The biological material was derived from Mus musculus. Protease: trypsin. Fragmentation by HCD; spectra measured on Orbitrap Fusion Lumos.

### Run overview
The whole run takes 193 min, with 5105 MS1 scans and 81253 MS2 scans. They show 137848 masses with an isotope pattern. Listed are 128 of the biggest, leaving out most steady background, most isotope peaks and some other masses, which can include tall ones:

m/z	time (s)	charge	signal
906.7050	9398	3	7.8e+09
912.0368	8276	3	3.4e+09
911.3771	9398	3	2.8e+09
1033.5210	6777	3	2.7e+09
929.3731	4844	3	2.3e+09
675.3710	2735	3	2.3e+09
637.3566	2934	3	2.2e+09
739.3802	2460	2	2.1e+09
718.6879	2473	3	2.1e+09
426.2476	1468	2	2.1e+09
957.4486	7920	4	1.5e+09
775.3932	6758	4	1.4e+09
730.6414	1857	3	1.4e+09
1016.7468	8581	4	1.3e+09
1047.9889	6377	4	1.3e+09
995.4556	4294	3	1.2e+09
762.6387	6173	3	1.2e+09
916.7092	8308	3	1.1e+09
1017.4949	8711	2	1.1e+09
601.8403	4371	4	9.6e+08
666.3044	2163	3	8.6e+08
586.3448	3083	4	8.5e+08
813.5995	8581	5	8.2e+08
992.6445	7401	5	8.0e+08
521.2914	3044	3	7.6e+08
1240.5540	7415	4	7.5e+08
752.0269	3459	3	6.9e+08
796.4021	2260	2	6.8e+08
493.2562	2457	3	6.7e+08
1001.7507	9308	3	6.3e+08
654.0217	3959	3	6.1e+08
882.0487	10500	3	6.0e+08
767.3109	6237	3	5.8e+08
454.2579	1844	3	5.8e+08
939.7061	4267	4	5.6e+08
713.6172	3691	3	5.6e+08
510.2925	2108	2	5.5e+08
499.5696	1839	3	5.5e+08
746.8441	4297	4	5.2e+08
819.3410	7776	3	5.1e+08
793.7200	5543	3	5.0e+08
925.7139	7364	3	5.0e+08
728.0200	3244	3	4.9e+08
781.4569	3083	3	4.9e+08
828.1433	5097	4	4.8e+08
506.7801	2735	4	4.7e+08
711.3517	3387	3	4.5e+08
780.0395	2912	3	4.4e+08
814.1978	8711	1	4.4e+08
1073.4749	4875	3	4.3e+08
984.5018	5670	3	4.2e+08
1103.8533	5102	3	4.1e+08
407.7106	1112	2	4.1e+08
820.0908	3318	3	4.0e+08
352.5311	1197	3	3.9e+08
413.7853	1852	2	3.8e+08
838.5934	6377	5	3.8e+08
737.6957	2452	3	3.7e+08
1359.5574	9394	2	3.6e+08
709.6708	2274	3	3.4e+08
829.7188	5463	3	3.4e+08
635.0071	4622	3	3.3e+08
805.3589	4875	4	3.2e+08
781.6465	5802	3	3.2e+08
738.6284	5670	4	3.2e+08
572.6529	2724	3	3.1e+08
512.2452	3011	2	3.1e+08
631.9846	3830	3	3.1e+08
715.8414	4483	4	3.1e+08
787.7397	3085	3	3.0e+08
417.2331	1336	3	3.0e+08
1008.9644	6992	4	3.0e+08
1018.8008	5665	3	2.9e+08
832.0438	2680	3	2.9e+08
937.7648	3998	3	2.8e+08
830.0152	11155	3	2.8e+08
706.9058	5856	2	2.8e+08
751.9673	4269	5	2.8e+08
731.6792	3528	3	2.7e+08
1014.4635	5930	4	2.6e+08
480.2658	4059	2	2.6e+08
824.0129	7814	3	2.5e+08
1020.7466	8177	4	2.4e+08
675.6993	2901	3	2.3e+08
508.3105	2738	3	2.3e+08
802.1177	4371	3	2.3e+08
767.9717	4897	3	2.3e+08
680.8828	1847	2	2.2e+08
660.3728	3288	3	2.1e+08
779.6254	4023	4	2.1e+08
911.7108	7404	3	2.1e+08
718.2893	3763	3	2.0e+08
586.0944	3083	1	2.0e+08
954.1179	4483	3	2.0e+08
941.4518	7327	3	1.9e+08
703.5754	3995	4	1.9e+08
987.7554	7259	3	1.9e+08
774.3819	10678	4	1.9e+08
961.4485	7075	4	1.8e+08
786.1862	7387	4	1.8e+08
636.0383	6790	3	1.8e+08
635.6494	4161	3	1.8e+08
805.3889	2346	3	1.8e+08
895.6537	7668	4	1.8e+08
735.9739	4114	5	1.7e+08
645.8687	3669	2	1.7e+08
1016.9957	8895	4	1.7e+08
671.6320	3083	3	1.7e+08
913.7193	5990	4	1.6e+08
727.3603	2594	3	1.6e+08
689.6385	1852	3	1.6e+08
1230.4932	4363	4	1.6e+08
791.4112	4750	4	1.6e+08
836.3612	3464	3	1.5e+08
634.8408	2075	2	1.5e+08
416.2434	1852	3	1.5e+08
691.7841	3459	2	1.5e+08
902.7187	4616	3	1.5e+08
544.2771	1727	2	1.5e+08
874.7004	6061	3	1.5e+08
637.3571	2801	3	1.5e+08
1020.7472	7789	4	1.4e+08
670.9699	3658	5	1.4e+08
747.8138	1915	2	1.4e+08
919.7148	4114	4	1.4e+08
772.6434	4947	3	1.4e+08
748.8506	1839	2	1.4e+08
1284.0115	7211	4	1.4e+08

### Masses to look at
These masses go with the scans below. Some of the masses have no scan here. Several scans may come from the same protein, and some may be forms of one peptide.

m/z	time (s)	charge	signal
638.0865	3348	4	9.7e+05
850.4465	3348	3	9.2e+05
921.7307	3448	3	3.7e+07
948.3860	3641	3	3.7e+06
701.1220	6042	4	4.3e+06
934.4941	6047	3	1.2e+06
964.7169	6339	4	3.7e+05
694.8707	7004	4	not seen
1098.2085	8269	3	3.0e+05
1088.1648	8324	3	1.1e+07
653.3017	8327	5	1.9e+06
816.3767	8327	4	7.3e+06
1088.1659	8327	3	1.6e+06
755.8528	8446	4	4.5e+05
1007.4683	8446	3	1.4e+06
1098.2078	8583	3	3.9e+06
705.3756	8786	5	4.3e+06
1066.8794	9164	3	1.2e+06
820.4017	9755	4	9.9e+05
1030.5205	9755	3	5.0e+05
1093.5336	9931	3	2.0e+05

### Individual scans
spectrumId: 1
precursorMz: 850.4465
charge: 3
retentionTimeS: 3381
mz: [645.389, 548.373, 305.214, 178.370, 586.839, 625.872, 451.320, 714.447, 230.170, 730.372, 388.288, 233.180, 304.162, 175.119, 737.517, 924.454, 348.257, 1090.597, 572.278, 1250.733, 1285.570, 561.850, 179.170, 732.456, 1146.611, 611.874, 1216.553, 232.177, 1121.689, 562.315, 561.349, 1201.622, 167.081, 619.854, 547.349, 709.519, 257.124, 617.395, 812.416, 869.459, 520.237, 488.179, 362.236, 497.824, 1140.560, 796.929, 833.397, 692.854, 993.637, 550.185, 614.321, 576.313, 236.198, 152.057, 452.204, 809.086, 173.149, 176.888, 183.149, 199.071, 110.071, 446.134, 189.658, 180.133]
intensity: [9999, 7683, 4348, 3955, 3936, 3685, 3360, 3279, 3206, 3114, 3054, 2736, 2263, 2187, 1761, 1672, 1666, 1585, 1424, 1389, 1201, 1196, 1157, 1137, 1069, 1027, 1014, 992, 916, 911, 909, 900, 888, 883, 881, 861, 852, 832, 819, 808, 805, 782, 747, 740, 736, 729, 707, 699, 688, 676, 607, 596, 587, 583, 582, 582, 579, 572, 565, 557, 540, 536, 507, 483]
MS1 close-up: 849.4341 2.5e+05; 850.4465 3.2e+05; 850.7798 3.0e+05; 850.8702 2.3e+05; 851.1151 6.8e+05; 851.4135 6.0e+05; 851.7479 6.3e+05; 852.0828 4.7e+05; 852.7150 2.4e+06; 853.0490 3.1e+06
Best match: (+304.21)-K(+304.21)QQQEPTC(+57.02)EPS(+79.97)PK(+304.21)
Match confidence: confident, 99%
Source protein: High mobility group protein HMGI-C (Hmga2, P52927)
Ions assigned:
whole tag: 305.214
y1: 451.320
int. EPTC(+57.02): 488.179
y2: 548.373
b4 2+: 561.349
b4 2+ M+1: 561.850
y3-H3PO4: 617.395
b5 2+: 625.872
a1: 709.519
y4-H3PO4: 714.447
b1: 737.517
y4: 812.416
b9 2+: 869.459
b3: 993.637
b4: 1121.689
y8-H3PO4: 1201.622
b5: 1250.733

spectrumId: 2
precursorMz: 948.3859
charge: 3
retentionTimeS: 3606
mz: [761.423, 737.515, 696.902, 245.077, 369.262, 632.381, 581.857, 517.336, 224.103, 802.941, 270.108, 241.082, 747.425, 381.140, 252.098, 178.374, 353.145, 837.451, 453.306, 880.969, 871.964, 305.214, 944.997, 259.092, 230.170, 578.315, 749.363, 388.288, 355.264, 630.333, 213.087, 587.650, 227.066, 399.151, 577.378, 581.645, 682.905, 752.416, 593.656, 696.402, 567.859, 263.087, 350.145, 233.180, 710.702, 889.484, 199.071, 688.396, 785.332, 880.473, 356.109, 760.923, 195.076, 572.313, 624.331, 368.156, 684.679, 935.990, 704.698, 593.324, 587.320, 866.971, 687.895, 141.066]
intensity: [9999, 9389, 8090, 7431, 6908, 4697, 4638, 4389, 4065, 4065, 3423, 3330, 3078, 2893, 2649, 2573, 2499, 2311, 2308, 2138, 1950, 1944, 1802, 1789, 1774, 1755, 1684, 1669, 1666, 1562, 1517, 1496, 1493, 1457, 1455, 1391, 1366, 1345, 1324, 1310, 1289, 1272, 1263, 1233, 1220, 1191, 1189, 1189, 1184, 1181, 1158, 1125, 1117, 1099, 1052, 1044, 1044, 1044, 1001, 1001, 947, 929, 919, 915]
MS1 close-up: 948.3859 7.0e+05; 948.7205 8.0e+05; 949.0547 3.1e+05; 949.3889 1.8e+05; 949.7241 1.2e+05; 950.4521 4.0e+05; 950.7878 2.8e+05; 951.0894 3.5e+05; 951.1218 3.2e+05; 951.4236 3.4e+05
Best match: (+304.21)-K(+304.21)PAQETEET(+79.97)SS(+79.97)QES(+79.97)AEED
Match confidence: tentative, 45%
Alternative assignments: (+304.21)-K(+304.21)PAQETEET(+79.97)S(+79.97)SQES(+79.97)AEED (doubtful, 20%); (+304.21)-K(+304.21)PAQETEETS(+79.97)S(+79.97)QES(+79.97)AEED (doubtful, 5%); (+304.21)-K(+304.21)PAQETEET(+79.97)S(+79.97)S(+79.97)QESAEED (doubtful, 5%)
The peaks do not settle the modification site.
Source protein: High mobility group protein HMGI-C (Hmga2, P52927), if the peptide is right
Ions assigned for the leading candidate:
int. EE-H2O: 241.082
y2-H2O: 245.077
int. EE: 259.092
y2: 263.087
whole tag: 305.214
b1 2+: 369.262
b3 2+: 453.306
b4 2+: 517.336
b5 2+: 581.857
b6 2+: 632.381
b7-H2O 2+: 687.895
b7-H2O 2+ M+1: 688.396
b7 2+: 696.902
b1: 737.515
b8-H2O 2+: 752.416
b8 2+: 761.423
b9-H3PO4 2+: 802.941

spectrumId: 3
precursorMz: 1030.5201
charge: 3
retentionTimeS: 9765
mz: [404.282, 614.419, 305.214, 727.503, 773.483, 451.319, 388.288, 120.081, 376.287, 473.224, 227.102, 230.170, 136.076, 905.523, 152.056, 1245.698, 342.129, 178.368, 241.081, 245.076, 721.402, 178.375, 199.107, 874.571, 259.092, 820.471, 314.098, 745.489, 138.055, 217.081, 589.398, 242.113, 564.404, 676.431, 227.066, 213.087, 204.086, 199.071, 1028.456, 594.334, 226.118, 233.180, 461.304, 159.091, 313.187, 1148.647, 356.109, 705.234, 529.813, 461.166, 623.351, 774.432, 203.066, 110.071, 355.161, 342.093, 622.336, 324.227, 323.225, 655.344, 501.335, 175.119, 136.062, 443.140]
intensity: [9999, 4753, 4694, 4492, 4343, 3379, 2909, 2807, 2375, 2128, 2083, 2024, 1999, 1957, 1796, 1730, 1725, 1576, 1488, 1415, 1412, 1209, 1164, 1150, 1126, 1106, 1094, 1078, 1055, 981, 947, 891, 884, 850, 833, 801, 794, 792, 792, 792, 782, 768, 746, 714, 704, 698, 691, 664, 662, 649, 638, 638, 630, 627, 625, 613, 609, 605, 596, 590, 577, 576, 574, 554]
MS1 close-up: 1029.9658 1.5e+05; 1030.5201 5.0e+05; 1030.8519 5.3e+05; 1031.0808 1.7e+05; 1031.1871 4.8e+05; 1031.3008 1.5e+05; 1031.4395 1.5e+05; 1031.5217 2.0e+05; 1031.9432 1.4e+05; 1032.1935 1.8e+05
Best match: (+304.21)-VPLLFS(+79.97)DEEDSEVPSGVK(+304.21)PEDL
Match confidence: fairly confident, 90%
Source protein: WASH complex subunit 2 (Washc2, Q6PGL7)
Ions assigned:
Imm-F: 120.081
int. PSG: 242.113
whole tag: 305.214
int. PLL: 324.227
int. PED: 342.129
a1: 376.287
b1: 404.282
y4: 473.224
b2: 501.335
int. GVK(+304.21): 589.398
b3: 614.419
y9 2+: 623.351
int. SGVK(+304.21): 676.431
b4: 727.503
int. PSGVK(+304.21): 773.483
int. K(+304.21)PED: 774.432
b5: 874.571
y5: 905.523
y8: 1148.647
y9: 1245.698

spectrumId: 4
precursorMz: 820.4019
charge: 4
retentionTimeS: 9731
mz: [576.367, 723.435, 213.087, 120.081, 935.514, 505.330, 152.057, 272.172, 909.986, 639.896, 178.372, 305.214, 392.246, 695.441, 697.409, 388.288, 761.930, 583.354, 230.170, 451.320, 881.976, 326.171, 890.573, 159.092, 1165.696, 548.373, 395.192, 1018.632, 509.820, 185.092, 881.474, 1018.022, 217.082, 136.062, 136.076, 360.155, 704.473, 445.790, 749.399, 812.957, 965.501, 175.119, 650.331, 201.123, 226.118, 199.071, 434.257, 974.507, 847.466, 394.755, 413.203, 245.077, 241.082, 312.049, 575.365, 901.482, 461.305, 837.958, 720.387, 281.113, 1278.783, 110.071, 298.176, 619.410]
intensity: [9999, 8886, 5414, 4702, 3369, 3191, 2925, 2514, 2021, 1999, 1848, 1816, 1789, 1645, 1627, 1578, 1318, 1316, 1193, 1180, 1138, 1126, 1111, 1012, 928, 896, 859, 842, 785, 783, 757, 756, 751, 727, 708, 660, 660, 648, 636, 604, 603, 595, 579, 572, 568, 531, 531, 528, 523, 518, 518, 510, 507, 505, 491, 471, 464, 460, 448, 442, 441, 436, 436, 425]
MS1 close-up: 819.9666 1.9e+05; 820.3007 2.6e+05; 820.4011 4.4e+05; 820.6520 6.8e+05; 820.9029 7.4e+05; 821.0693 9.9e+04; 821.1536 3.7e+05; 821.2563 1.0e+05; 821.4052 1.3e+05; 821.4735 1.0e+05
Best match: (+304.21)-SLAFPDLS(+79.97)EGS(+79.97)STEDLFQSVK(+304.21)PR
Match confidence: doubtful, 30%
Alternative assignments: (+304.21)-SLAFPDLS(+79.97)EGSS(+79.97)TEDLFQSVK(+304.21)PR (doubtful, 20%); (+304.21)-SLAFPDLSEGS(+79.97)S(+79.97)TEDLFQSVK(+304.21)PR (doubtful, 15%); (+304.21)-SLAFPDLS(+79.97)EGSST(+79.97)EDLFQSVK(+304.21)PR (doubtful, 10%)
The peaks do not settle the modification site.
Source protein: WASH complex subunit 2 (Washc2, Q6PGL7), if the peptide is right
Ions assigned for the leading candidate:
Imm-F: 120.081
y1: 175.119
int. PD-CO: 185.092
int. PD: 213.087
int. ED-CO: 217.082
int. ED: 245.077
y2: 272.172
whole tag: 305.214
int. PDL: 326.171
int. FPD: 360.155
b1: 392.246
y5 2+: 445.790
b2: 505.330
y6 2+: 509.820
a3: 548.373
b3: 576.367
y7 2+: 583.354
int. SVK(+304.21): 619.410
y8 2+: 639.896
a4: 695.441
y9 2+: 697.409
y3: 704.473
b4: 723.435
y10 2+: 761.930
y5: 890.573
b6: 935.514
y6: 1018.632
y7: 1165.696
y8: 1278.783

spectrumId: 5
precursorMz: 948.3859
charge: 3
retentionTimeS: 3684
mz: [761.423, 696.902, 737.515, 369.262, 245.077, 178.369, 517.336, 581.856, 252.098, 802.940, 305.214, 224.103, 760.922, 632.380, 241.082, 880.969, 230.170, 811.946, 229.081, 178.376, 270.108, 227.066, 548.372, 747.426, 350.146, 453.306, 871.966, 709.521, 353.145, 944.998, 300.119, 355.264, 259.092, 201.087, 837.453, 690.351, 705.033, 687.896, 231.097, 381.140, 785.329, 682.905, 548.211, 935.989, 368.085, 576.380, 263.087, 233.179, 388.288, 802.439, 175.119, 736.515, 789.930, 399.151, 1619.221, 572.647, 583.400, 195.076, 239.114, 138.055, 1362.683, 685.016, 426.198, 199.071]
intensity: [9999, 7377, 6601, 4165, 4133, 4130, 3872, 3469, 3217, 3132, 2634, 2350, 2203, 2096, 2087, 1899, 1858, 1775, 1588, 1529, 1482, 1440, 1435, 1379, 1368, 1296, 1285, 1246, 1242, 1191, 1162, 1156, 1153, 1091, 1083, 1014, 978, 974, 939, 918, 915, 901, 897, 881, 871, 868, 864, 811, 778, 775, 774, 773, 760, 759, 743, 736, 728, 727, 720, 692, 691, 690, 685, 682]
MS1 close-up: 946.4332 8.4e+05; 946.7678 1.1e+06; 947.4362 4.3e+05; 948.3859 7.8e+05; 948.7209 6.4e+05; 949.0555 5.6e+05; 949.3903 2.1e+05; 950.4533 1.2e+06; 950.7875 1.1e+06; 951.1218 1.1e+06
Best match: (+304.21)-K(+304.21)PAQETEETS(+79.97)S(+79.97)QES(+79.97)AEED
Match confidence: tentative, 45%
Alternative assignments: (+304.21)-K(+304.21)PAQETEET(+79.97)SS(+79.97)QES(+79.97)AEED (doubtful, 25%); (+304.21)-K(+304.21)PAQETEET(+79.97)S(+79.97)SQES(+79.97)AEED (doubtful, 10%)
The peaks do not settle the modification site.
Source protein: High mobility group protein HMGI-C (Hmga2, P52927), if the peptide is right
Ions assigned for the leading candidate:
int. AE: 201.087
int. ET: 231.097
int. EE-H2O: 241.082
y2-H2O: 245.077
int. EE: 259.092
y2: 263.087
whole tag: 305.214
int. ES(+79.97)A: 368.085
b1 2+: 369.262
int. PAQE: 426.198
b3 2+: 453.306
b4 2+: 517.336
b5 2+: 581.856
b6 2+: 632.380
b7-H2O 2+: 687.896
b7 2+: 696.902
a1: 709.521
b1: 737.515
b8 2+: 761.423
b9-H2O 2+: 802.940
b9 2+: 811.946

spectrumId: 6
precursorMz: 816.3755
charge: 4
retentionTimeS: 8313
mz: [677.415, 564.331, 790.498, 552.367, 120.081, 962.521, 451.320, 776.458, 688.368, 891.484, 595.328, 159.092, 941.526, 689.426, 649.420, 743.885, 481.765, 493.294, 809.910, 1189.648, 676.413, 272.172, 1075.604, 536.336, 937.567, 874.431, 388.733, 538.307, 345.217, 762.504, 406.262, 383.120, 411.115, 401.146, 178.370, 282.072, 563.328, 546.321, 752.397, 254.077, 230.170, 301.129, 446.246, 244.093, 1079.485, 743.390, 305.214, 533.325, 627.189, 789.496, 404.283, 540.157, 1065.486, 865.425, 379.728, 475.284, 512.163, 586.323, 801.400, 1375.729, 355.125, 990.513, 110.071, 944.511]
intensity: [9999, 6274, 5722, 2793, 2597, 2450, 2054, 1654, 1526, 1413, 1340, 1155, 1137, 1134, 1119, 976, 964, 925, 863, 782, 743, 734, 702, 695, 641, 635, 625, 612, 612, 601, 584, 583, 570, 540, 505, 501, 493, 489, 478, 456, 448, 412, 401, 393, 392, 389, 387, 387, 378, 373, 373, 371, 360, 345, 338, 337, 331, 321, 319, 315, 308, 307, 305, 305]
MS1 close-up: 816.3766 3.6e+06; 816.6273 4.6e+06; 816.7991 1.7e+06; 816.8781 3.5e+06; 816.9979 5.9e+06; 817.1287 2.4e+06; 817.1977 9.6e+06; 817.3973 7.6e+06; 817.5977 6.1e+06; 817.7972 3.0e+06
Best match: (+304.21)-TSALLFS(+79.97)S(+79.97)DEEDQWNIADSHTK(+304.21)
Match confidence: confident, 99%
Source protein: WASH complex subunit 2 (Washc2, Q6PGL7)
Ions assigned:
Imm-H: 110.071
Imm-F: 120.081
Imm-W: 159.092
int. DQ: 244.093
int. WN: 301.129
whole tag: 305.214
y3 2+: 345.217
y4-H2O 2+: 379.728
y4 2+: 388.733
b1: 406.262
y5 2+: 446.246
y1: 451.320
b2-H2O: 475.284
y6 2+: 481.765
b2: 493.294
a3: 536.336
y7 2+: 538.307
b3-H2O: 546.321
y2: 552.367
b3: 564.331
y8-H2O 2+: 586.323
y8 2+: 595.328
a4: 649.420
b4: 677.415
y9 2+: 688.368
y3: 689.426
y10-H2O 2+: 743.390
y10-NH3 2+: 743.885
y10 2+: 752.397
a5: 762.504
y4: 776.458
b5: 790.498
y11-NH3 2+: 801.400
y11 2+: 809.910
y12-H2O 2+: 865.425
y12 2+: 874.431
y5: 891.484
b6: 937.567
y6-H2O: 944.511
y6: 962.521
y7: 1075.604
y8: 1189.648
y9: 1375.729

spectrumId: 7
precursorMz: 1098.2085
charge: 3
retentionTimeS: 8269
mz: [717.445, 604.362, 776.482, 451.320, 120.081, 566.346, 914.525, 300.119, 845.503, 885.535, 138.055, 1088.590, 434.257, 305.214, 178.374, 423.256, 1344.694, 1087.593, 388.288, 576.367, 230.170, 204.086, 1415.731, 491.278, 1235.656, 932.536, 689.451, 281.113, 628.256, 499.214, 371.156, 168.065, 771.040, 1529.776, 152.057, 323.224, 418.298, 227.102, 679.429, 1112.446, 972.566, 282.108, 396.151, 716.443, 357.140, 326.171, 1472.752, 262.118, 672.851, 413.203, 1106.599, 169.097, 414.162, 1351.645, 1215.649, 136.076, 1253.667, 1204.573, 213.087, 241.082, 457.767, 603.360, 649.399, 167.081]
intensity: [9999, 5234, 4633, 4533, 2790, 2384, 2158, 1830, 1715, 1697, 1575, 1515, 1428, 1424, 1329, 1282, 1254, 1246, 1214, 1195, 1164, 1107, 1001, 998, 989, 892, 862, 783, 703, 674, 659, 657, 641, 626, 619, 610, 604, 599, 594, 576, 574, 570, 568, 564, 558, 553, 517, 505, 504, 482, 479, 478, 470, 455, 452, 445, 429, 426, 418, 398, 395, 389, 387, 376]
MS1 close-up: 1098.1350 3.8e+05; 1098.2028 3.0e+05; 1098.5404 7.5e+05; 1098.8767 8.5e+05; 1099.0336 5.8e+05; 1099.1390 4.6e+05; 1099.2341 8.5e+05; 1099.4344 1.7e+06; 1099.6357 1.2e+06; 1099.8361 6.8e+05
Best match: (+304.21)-EGLLPASDQEAGGPSDIFSSSS(+79.97)PLDK(+304.21)
Match confidence: confident, 98%
Source protein: WASH complex subunit 2 (Washc2, Q6PGL7)
Ions assigned:
Imm-F: 120.081
int. PA: 169.097
int. PSD-H2O: 282.108
int. PSD: 300.119
whole tag: 305.214
int. PLD: 326.171
int. GPSD: 357.140
int. PASD: 371.156
int. PSDI: 413.203
y5-H3PO4 2+: 423.256
b1: 434.257
y1: 451.320
b2: 491.278
int. PASDQ: 499.214
y2: 566.346
a3: 576.367
b3: 604.362
int. PASDQE: 628.256
y3: 679.429
a4: 689.451
b4: 717.445
y4: 776.482
y5-H3PO4: 845.503
b6: 885.535
y6-H3PO4: 932.536
b7: 972.566
b8: 1087.593
b8 M+1: 1088.590
y8-H3PO4: 1106.599
y8: 1204.573
b9: 1215.649
y9-H3PO4: 1253.667
b10: 1344.694
y9: 1351.645
b11: 1415.731
b12: 1472.752
b13: 1529.776

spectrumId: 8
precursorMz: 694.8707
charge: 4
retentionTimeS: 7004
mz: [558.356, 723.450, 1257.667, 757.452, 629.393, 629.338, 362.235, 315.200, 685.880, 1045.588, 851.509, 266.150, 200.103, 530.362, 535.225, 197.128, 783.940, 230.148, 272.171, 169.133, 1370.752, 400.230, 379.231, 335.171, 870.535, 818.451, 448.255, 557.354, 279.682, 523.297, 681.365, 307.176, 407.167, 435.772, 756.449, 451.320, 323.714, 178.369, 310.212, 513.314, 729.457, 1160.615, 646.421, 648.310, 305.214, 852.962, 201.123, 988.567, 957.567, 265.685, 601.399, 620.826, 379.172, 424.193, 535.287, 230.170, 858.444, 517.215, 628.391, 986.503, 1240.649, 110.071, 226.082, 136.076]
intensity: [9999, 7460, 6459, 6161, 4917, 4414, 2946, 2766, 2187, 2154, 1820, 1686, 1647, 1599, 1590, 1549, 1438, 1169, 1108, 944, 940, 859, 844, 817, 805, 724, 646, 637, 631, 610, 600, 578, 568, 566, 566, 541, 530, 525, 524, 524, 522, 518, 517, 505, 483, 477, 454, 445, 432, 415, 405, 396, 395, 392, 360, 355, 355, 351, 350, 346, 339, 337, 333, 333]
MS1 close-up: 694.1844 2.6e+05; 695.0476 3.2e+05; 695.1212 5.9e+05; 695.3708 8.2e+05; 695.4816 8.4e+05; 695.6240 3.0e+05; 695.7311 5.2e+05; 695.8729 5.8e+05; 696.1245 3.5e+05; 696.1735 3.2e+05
Best match: (+304.21)-GPVAQLSSS(+79.97)PVLPNGHQPLLQPR
Match confidence: leaning, 75%
Alternative assignments: (+304.21)-GPVAQLSS(+79.97)SPVLPNGHQPLLQPR (doubtful, 15%)
The peaks do not settle the modification site.
Source protein: WASH complex subunit 2 (Washc2, Q6PGL7)
Ions assigned for the leading candidate:
Imm-H: 110.071
int. PV-CO: 169.133
int. PV: 197.128
int. AQ: 200.103
int. LS: 201.123
y2: 272.171
whole tag: 305.214
int. PVL: 310.212
b1: 362.235
y3: 400.230
y4: 513.314
y9 2+: 523.297
a3: 530.362
b3: 558.356
a4: 601.399
b4: 629.393
y6: 723.450
a5: 729.457
b5: 757.452
y7: 851.509
b6: 870.535
b7: 957.567
y8: 988.567
y9: 1045.588

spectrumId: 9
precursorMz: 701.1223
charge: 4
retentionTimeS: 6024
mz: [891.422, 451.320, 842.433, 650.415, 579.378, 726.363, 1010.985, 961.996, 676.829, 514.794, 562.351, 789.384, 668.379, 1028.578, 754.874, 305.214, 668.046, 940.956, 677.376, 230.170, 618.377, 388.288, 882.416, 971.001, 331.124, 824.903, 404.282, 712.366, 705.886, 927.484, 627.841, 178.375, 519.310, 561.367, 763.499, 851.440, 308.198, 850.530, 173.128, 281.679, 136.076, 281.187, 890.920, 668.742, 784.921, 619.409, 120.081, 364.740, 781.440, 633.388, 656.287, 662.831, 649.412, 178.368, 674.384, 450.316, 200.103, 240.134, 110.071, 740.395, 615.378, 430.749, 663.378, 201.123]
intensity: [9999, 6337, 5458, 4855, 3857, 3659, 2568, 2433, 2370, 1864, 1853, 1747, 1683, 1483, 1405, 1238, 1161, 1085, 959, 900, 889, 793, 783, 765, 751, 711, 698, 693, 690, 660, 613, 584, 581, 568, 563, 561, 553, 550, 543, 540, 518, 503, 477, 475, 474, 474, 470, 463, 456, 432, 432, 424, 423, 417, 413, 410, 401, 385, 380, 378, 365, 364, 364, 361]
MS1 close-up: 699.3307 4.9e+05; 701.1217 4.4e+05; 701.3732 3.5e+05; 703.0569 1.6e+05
Best match: (+304.21)-VDNARVS(+79.97)PEVGSADVASIAQK(+304.21)
Match confidence: confident, 99%
Source protein: WASH complex subunit 2 (Washc2, Q6PGL7)
Ions assigned:
int. SI-CO: 173.128
int. AQ: 200.103
int. SI: 201.123
y2-NH3 2+: 281.679
whole tag: 305.214
int. GSAD: 331.124
b1: 404.282
b5 2+: 430.749
y1: 451.320
b7-H3PO4 2+: 514.794
b2: 519.310
y2-H2O: 561.367
y2-NH3: 562.351
y2: 579.378
b9-H3PO4 2+: 627.841
y3-NH3: 633.388
y3: 650.415
b9 2+: 676.829
b10-H3PO4 2+: 677.376
b11-H3PO4 2+: 705.886
b10 2+: 726.363
b11 2+: 754.874
y4: 763.499
b13-H3PO4 2+: 784.921
b12-H2O 2+: 789.384
b13-H2O 2+: 824.903
b14-H3PO4 2+: 842.433
y5: 850.530
b14-H2O 2+: 882.416
b14 2+: 891.422
b16-H3PO4 2+: 927.484
b15 2+: 940.956
b17-H3PO4 2+: 971.001
b17-H2O 2+: 1010.985
b7-H3PO4: 1028.578

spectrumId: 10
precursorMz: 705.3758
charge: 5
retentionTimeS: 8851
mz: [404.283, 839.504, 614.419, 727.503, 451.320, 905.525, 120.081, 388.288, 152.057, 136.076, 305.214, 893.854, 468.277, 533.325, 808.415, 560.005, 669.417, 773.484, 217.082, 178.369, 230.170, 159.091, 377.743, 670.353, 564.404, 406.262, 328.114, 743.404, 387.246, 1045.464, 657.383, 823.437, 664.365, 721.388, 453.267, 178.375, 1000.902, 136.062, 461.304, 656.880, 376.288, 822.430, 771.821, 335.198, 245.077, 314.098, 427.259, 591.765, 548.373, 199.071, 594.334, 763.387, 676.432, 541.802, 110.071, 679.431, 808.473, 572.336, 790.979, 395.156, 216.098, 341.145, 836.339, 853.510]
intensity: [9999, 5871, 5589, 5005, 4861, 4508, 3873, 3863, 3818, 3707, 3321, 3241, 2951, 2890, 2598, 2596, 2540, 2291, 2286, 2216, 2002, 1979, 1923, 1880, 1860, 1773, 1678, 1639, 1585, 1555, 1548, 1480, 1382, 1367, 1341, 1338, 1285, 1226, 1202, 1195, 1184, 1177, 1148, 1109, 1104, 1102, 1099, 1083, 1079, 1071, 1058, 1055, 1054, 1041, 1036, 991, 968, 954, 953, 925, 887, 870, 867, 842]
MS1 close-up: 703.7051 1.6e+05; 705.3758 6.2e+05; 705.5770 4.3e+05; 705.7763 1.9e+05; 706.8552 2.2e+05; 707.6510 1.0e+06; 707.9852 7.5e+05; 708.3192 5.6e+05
Best match: (+304.21)-VPLLFS(+79.97)DEEDSEVPSGVK(+304.21)PEDLK(+304.21) via the M+1 peak
Match confidence: fairly confident, 90%
Alternative assignments: (+304.21)-VPLLFSDEEDS(+79.97)EVPSGVK(+304.21)PEDLK(+304.21) via the M+1 peak (doubtful, 10%)
The peaks do not settle the modification site.
Source protein: WASH complex subunit 2 (Washc2, Q6PGL7)
Ions assigned for the leading candidate:
Imm-F: 120.081
whole tag: 305.214
a1: 376.288
b1: 404.283
y1: 451.320
y5 2+: 453.267
y10 3+: 560.005
y2: 564.404
b3: 614.419
y6 2+: 669.417
int. SGVK(+304.21): 676.432
y3: 679.431
b4: 727.503
int. PSGVK(+304.21): 773.484
y9 2+: 790.979
y4: 808.473
y10 2+: 839.504
y5: 905.525

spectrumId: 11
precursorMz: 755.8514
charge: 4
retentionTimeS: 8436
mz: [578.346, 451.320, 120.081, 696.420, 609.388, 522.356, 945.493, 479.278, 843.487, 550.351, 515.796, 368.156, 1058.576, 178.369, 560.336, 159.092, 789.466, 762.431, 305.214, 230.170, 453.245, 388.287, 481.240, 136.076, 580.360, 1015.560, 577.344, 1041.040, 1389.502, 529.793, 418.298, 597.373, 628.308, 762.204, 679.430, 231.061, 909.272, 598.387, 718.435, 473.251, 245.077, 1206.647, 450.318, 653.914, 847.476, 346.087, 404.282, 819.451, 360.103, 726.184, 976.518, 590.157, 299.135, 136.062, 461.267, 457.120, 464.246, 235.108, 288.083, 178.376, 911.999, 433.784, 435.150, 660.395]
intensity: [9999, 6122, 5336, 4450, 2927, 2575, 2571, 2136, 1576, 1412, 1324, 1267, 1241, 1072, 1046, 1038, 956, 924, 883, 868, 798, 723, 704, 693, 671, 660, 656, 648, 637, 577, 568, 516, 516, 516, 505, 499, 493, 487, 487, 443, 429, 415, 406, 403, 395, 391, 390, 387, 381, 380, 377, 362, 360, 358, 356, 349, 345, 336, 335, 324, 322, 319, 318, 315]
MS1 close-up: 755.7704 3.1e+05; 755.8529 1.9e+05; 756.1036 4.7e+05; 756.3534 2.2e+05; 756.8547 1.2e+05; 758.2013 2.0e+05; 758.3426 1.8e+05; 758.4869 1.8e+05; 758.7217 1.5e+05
Best match: (+304.21)-SSVPSGGS(+79.97)LFGDDEDDDLFSSAK(+304.21)
Match confidence: confident, 98%
Source protein: WASH complex subunit 2 (Washc2, Q6PGL7)
Ions assigned:
Imm-F: 120.081
int. DD: 231.061
int. FS: 235.108
int. DE: 245.077
int. GDD: 288.083
int. PSGG: 299.135
whole tag: 305.214
int. DDD: 346.087
int. DDE: 360.103
int. FGDD: 435.150
y1: 451.320
b2-H2O: 461.267
b2: 479.278
y2: 522.356
a3: 550.351
b3-H2O: 560.336
b3: 578.346
y3: 609.388
y4: 696.420
b5: 762.431
b6: 819.451
y5: 843.487
b8-H3PO4: 945.493
b9-H3PO4: 1058.576

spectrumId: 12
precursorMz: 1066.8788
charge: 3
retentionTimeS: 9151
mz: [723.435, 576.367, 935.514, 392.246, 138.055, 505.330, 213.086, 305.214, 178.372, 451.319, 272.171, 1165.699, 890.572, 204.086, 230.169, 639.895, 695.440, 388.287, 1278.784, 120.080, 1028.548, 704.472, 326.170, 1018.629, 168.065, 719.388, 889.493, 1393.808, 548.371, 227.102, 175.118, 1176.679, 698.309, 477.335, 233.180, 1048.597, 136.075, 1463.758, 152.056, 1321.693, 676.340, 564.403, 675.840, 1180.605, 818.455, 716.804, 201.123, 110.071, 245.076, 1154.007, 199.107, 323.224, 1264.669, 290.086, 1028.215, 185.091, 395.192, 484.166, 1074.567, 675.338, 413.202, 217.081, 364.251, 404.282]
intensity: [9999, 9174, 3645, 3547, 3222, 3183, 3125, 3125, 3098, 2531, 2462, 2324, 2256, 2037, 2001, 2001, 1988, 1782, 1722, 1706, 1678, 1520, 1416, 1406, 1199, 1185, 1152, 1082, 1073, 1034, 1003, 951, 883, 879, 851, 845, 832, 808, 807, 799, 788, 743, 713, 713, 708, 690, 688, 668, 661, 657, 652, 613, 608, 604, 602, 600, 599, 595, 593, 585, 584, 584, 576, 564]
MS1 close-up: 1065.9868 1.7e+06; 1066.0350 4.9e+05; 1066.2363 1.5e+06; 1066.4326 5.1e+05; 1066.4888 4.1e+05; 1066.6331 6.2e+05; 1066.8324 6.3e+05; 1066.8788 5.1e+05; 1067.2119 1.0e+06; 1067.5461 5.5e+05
Best match: (+304.21)-SLAFPDLSEGSS(+79.97)TEDLFQSVK(+304.21)PR
Match confidence: tentative, 45%
Alternative assignments: (+304.21)-SLAFPDLSEGS(+79.97)STEDLFQSVK(+304.21)PR (doubtful, 30%); (+304.21)-SLAFPDLSEGSST(+79.97)EDLFQSVK(+304.21)PR (doubtful, 20%)
The peaks do not settle the modification site.
Source protein: WASH complex subunit 2 (Washc2, Q6PGL7)
Ions assigned for the leading candidate:
Imm-F: 120.080
y1: 175.118
int. PD-CO: 185.091
int. LS: 201.123
int. PD: 213.086
int. SE: 217.081
int. ED: 245.076
y2: 272.171
whole tag: 305.214
int. PDL: 326.170
a1: 364.251
b1: 392.246
int. PDLS: 413.202
a2: 477.335
b2: 505.330
a3: 548.371
b3: 576.367
y8 2+: 639.895
a4: 695.440
y3: 704.472
b4: 723.435
y5: 890.572
b6: 935.514
y6: 1018.629
b7: 1048.597
y7: 1165.699
b9: 1264.669
y8: 1278.784
b10: 1321.693
y9: 1393.808
b22-H3PO4 2+: 1463.758

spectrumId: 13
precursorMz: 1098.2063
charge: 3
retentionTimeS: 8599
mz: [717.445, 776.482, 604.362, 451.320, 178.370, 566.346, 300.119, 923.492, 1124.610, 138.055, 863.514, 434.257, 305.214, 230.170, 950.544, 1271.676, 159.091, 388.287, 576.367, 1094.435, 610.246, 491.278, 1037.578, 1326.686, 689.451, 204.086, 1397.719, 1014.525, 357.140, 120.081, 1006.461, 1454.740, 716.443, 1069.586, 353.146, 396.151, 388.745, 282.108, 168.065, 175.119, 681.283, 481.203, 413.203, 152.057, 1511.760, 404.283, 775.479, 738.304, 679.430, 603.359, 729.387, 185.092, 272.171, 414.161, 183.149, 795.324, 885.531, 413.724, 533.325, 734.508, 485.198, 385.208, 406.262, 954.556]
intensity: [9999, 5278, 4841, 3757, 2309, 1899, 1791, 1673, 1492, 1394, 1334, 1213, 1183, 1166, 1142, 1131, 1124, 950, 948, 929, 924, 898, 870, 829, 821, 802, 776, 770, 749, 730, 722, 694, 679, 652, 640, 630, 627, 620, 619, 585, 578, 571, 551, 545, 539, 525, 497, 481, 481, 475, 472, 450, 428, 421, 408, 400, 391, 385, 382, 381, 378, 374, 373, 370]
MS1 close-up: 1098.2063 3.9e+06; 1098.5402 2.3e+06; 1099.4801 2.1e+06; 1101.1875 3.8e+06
The same precursor as scan 7, but 5 min later. A modification may sit on another residue here, which would move the fragments between the two sites. Shared peaks include that scan's b2, b3, b4, b6, y1, y2, y3 and y4.
Best match: (+304.21)-EGLLPAS(+79.97)DQEAGGPSDIFSSSSPLDK(+304.21)
Match confidence: confident, 98%
Source protein: WASH complex subunit 2 (Washc2, Q6PGL7)
Ions assigned:
Imm-F: 120.081
int. PS: 185.092
int. PSD-H2O: 282.108
int. PSD: 300.119
whole tag: 305.214
int. GPSD: 357.140
int. SSPL: 385.208
y4 2+: 388.745
a1: 406.262
int. PSDI: 413.203
b1: 434.257
y1: 451.320
b2: 491.278
y2: 566.346
a3: 576.367
b3: 604.362
y3: 679.430
a4: 689.451
b4: 717.445
y4: 776.482
y5: 863.514
b6: 885.531
y6: 950.544
b7-H3PO4: 954.556
y7: 1037.578
b8-H3PO4: 1069.586
y8: 1124.610
y9: 1271.676
b10-H3PO4: 1326.686
b11-H3PO4: 1397.719
b12-H3PO4: 1454.740
b13-H3PO4: 1511.760

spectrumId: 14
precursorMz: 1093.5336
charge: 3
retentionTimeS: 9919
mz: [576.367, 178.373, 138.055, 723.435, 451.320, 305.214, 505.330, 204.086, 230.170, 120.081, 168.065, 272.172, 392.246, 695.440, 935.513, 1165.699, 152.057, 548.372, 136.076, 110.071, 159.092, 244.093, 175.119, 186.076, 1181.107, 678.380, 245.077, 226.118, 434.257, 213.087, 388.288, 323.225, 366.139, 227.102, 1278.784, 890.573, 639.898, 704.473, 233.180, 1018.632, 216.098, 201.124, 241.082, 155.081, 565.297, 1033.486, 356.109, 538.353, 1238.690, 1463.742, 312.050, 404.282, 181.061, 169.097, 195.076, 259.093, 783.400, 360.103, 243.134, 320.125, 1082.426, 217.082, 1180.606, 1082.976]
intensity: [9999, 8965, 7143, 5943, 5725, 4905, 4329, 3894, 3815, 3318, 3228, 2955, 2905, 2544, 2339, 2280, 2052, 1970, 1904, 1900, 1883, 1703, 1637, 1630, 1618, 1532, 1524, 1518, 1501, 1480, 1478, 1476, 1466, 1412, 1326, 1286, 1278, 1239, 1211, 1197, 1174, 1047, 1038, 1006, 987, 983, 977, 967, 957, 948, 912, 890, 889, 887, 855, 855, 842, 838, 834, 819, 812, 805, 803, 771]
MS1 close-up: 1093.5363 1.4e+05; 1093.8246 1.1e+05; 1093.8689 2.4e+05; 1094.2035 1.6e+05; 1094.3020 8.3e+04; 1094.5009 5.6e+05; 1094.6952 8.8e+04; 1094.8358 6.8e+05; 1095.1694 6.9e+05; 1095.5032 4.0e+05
Best match: (+304.21)-SLAFPDLS(+79.97)EGS(+79.97)STEDLFQSVK(+304.21)PR
Match confidence: doubtful, 35%
Alternative assignments: (+304.21)-SLAFPDLS(+79.97)EGSS(+79.97)TEDLFQSVK(+304.21)PR (doubtful, 30%); (+304.21)-SLAFPDLS(+79.97)EGSST(+79.97)EDLFQSVK(+304.21)PR (doubtful, 15%); (+304.21)-SLAFPDLSEGS(+79.97)S(+79.97)TEDLFQSVK(+304.21)PR (doubtful, 10%)
The peaks do not settle the modification site.
Source protein: WASH complex subunit 2 (Washc2, Q6PGL7)
Ions assigned for the leading candidate:
Imm-F: 120.081
y1: 175.119
y2: 272.172
whole tag: 305.214
b1: 392.246
b2: 505.330
a3: 548.372
b3: 576.367
y8 2+: 639.898
a4: 695.440
y3: 704.473
b4: 723.435
y5: 890.573
b6: 935.513
y6: 1018.632
y7: 1165.699
y8: 1278.784

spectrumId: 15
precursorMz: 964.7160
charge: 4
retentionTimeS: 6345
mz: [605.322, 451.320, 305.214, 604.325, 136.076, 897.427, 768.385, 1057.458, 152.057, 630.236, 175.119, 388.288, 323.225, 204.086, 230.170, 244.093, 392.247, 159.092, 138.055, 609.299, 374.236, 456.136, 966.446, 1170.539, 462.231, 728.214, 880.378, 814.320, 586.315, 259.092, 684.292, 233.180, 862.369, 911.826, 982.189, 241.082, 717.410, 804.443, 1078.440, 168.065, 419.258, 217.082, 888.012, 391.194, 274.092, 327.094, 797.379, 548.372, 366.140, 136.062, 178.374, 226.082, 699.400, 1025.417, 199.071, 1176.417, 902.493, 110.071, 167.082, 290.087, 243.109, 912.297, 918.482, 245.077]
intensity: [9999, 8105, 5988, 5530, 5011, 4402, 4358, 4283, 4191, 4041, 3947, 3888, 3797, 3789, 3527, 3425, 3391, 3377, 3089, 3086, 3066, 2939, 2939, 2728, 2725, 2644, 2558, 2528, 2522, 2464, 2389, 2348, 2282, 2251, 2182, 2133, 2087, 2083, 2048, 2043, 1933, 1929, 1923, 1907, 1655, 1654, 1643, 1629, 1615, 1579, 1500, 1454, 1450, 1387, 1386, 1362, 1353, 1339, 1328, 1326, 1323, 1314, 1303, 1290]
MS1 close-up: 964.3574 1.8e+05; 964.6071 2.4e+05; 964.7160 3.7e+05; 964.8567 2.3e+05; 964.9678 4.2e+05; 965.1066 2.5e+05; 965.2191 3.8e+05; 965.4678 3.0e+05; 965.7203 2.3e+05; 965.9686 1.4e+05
Best match: (+304.21)-NADYEC(+57.02)LPTLK(+304.21)EEK(+304.21)EPNPSPS(+79.97)DNES
Match confidence: leaning, 65%
Alternative assignments: (+304.21)-NADYEC(+57.02)LPTLK(+304.21)EEK(+304.21)EPNPSPSDNES(+79.97) (doubtful, 15%); (+304.21)-NADYEC(+57.02)LPTLK(+304.21)EEK(+304.21)EPNPS(+79.97)PSDNES (doubtful, 5%)
The peaks do not settle the modification site.
Source protein: Transmembrane protein 154 (Tmem154, Q8C4Q9)
Ions assigned for the leading candidate:
Imm-Y: 136.076
y2-H2O: 217.082
whole tag: 305.214
b1: 419.258
b3: 605.322
y6-H3PO4: 630.236
y6: 728.214
b4: 768.385
y8-H3PO4: 814.320
b5: 897.427
b15 3+: 911.826
y8: 912.297
b17 3+: 982.189
y10-H3PO4: 1025.417
b6: 1057.458
b7: 1170.539

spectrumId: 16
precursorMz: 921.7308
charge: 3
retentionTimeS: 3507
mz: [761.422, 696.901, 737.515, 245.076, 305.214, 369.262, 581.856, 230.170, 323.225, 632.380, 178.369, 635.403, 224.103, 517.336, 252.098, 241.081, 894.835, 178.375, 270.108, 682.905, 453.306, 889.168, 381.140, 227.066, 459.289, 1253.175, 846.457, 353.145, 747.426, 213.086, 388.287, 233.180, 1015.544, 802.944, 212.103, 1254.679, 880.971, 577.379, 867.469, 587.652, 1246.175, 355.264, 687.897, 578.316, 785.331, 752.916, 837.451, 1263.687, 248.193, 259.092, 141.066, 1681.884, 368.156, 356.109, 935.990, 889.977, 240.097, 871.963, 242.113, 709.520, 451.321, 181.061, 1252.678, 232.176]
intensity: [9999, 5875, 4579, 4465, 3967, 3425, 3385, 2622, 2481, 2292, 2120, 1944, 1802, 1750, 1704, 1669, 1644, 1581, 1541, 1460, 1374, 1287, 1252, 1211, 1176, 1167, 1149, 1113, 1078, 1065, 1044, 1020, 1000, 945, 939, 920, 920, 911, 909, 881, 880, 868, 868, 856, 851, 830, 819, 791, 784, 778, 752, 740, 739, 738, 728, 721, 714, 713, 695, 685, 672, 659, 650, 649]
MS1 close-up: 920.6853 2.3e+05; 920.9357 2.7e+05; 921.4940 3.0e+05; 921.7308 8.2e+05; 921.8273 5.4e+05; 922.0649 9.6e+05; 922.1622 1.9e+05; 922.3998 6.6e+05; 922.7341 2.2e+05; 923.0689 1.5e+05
Best match: (+304.21)-K(+304.21)PAQETEET(+79.97)SSQES(+79.97)AEED
Match confidence: leaning, 70%
Alternative assignments: (+304.21)-K(+304.21)PAQETEETS(+79.97)SQES(+79.97)AEED (doubtful, 15%)
The peaks do not settle the modification site.
Source protein: High mobility group protein HMGI-C (Hmga2, P52927)
Ions assigned for the leading candidate:
int. EE-H2O: 241.081
y2-H2O: 245.076
int. EE: 259.092
whole tag: 305.214
b1 2+: 369.262
b3 2+: 453.306
b4 2+: 517.336
b5 2+: 581.856
b6 2+: 632.380
b7-H2O 2+: 687.897
b7 2+: 696.901
a1: 709.520
b1: 737.515
b8-NH3 2+: 752.916
b8 2+: 761.422
b9-H3PO4 2+: 802.944
b10-H3PO4 2+: 846.457
b11-H3PO4 2+: 889.977

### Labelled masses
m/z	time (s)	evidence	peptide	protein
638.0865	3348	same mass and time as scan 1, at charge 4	(+304.21)-K(+304.21)QQQEPTC(+57.02)EPS(+79.97)PK(+304.21)	Hmga2
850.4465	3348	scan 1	(+304.21)-K(+304.21)QQQEPTC(+57.02)EPS(+79.97)PK(+304.21)	Hmga2
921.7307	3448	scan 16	(+304.21)-K(+304.21)PAQETEET(+79.97)SSQES(+79.97)AEED (site uncertain)	Hmga2
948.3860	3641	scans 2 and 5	(+304.21)-K(+304.21)PAQETEETS(+79.97)S(+79.97)QES(+79.97)AEED (only a guess)	Hmga2, if the peptide is right
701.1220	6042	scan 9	(+304.21)-VDNARVS(+79.97)PEVGSADVASIAQK(+304.21)	Washc2
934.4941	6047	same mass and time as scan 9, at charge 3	(+304.21)-VDNARVS(+79.97)PEVGSADVASIAQK(+304.21)	Washc2
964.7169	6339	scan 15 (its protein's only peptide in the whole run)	(+304.21)-NADYEC(+57.02)LPTLK(+304.21)EEK(+304.21)EPNPSPS(+79.97)DNES (site uncertain)	Tmem154 (rests on one peptide)
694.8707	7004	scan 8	(+304.21)-GPVAQLSSS(+79.97)PVLPNGHQPLLQPR (site uncertain)	Washc2
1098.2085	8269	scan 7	(+304.21)-EGLLPASDQEAGGPSDIFSSSS(+79.97)PLDK(+304.21)	Washc2
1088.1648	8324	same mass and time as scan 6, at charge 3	(+304.21)-TSALLFS(+79.97)S(+79.97)DEEDQWNIADSHTK(+304.21)	Washc2
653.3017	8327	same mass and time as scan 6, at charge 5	(+304.21)-TSALLFS(+79.97)S(+79.97)DEEDQWNIADSHTK(+304.21)	Washc2
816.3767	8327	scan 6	(+304.21)-TSALLFS(+79.97)S(+79.97)DEEDQWNIADSHTK(+304.21)	Washc2
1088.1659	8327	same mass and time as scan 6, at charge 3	(+304.21)-TSALLFS(+79.97)S(+79.97)DEEDQWNIADSHTK(+304.21)	Washc2
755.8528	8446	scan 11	(+304.21)-SSVPSGGS(+79.97)LFGDDEDDDLFSSAK(+304.21)	Washc2
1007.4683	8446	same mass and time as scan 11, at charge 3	(+304.21)-SSVPSGGS(+79.97)LFGDDEDDDLFSSAK(+304.21)	Washc2
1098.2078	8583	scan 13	(+304.21)-EGLLPAS(+79.97)DQEAGGPSDIFSSSSPLDK(+304.21)	Washc2
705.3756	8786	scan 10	(+304.21)-VPLLFS(+79.97)DEEDSEVPSGVK(+304.21)PEDLK(+304.21) via the M+1 peak (site uncertain)	Washc2
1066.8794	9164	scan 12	(+304.21)-SLAFPDLSEGSS(+79.97)TEDLFQSVK(+304.21)PR (site uncertain)	Washc2
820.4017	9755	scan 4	(+304.21)-SLAFPDLS(+79.97)EGS(+79.97)STEDLFQSVK(+304.21)PR (only a guess)	Washc2, if the peptide is right
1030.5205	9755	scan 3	(+304.21)-VPLLFS(+79.97)DEEDSEVPSGVK(+304.21)PEDL	Washc2
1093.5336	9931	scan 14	(+304.21)-SLAFPDLS(+79.97)EGS(+79.97)STEDLFQSVK(+304.21)PR (site uncertain)	Washc2

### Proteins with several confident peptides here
- Scans 1 and 16: 2 peptides of High mobility group protein HMGI-C (Hmga2, P52927). These scans cover residues 34-46 and 91-108 of its 108 residues. Scans 2 and 5 may belong here too.
- Scans 3, 6, 7, 8, 9, 10, 11, 12, 13 and 14: 8 peptides of WASH complex subunit 2 (Washc2, Q6PGL7). These scans cover residues 607-628, 718-787, 866-888, 1059-1081 and 1162-1184 of its 1334 residues. Scan 4 may belong here too.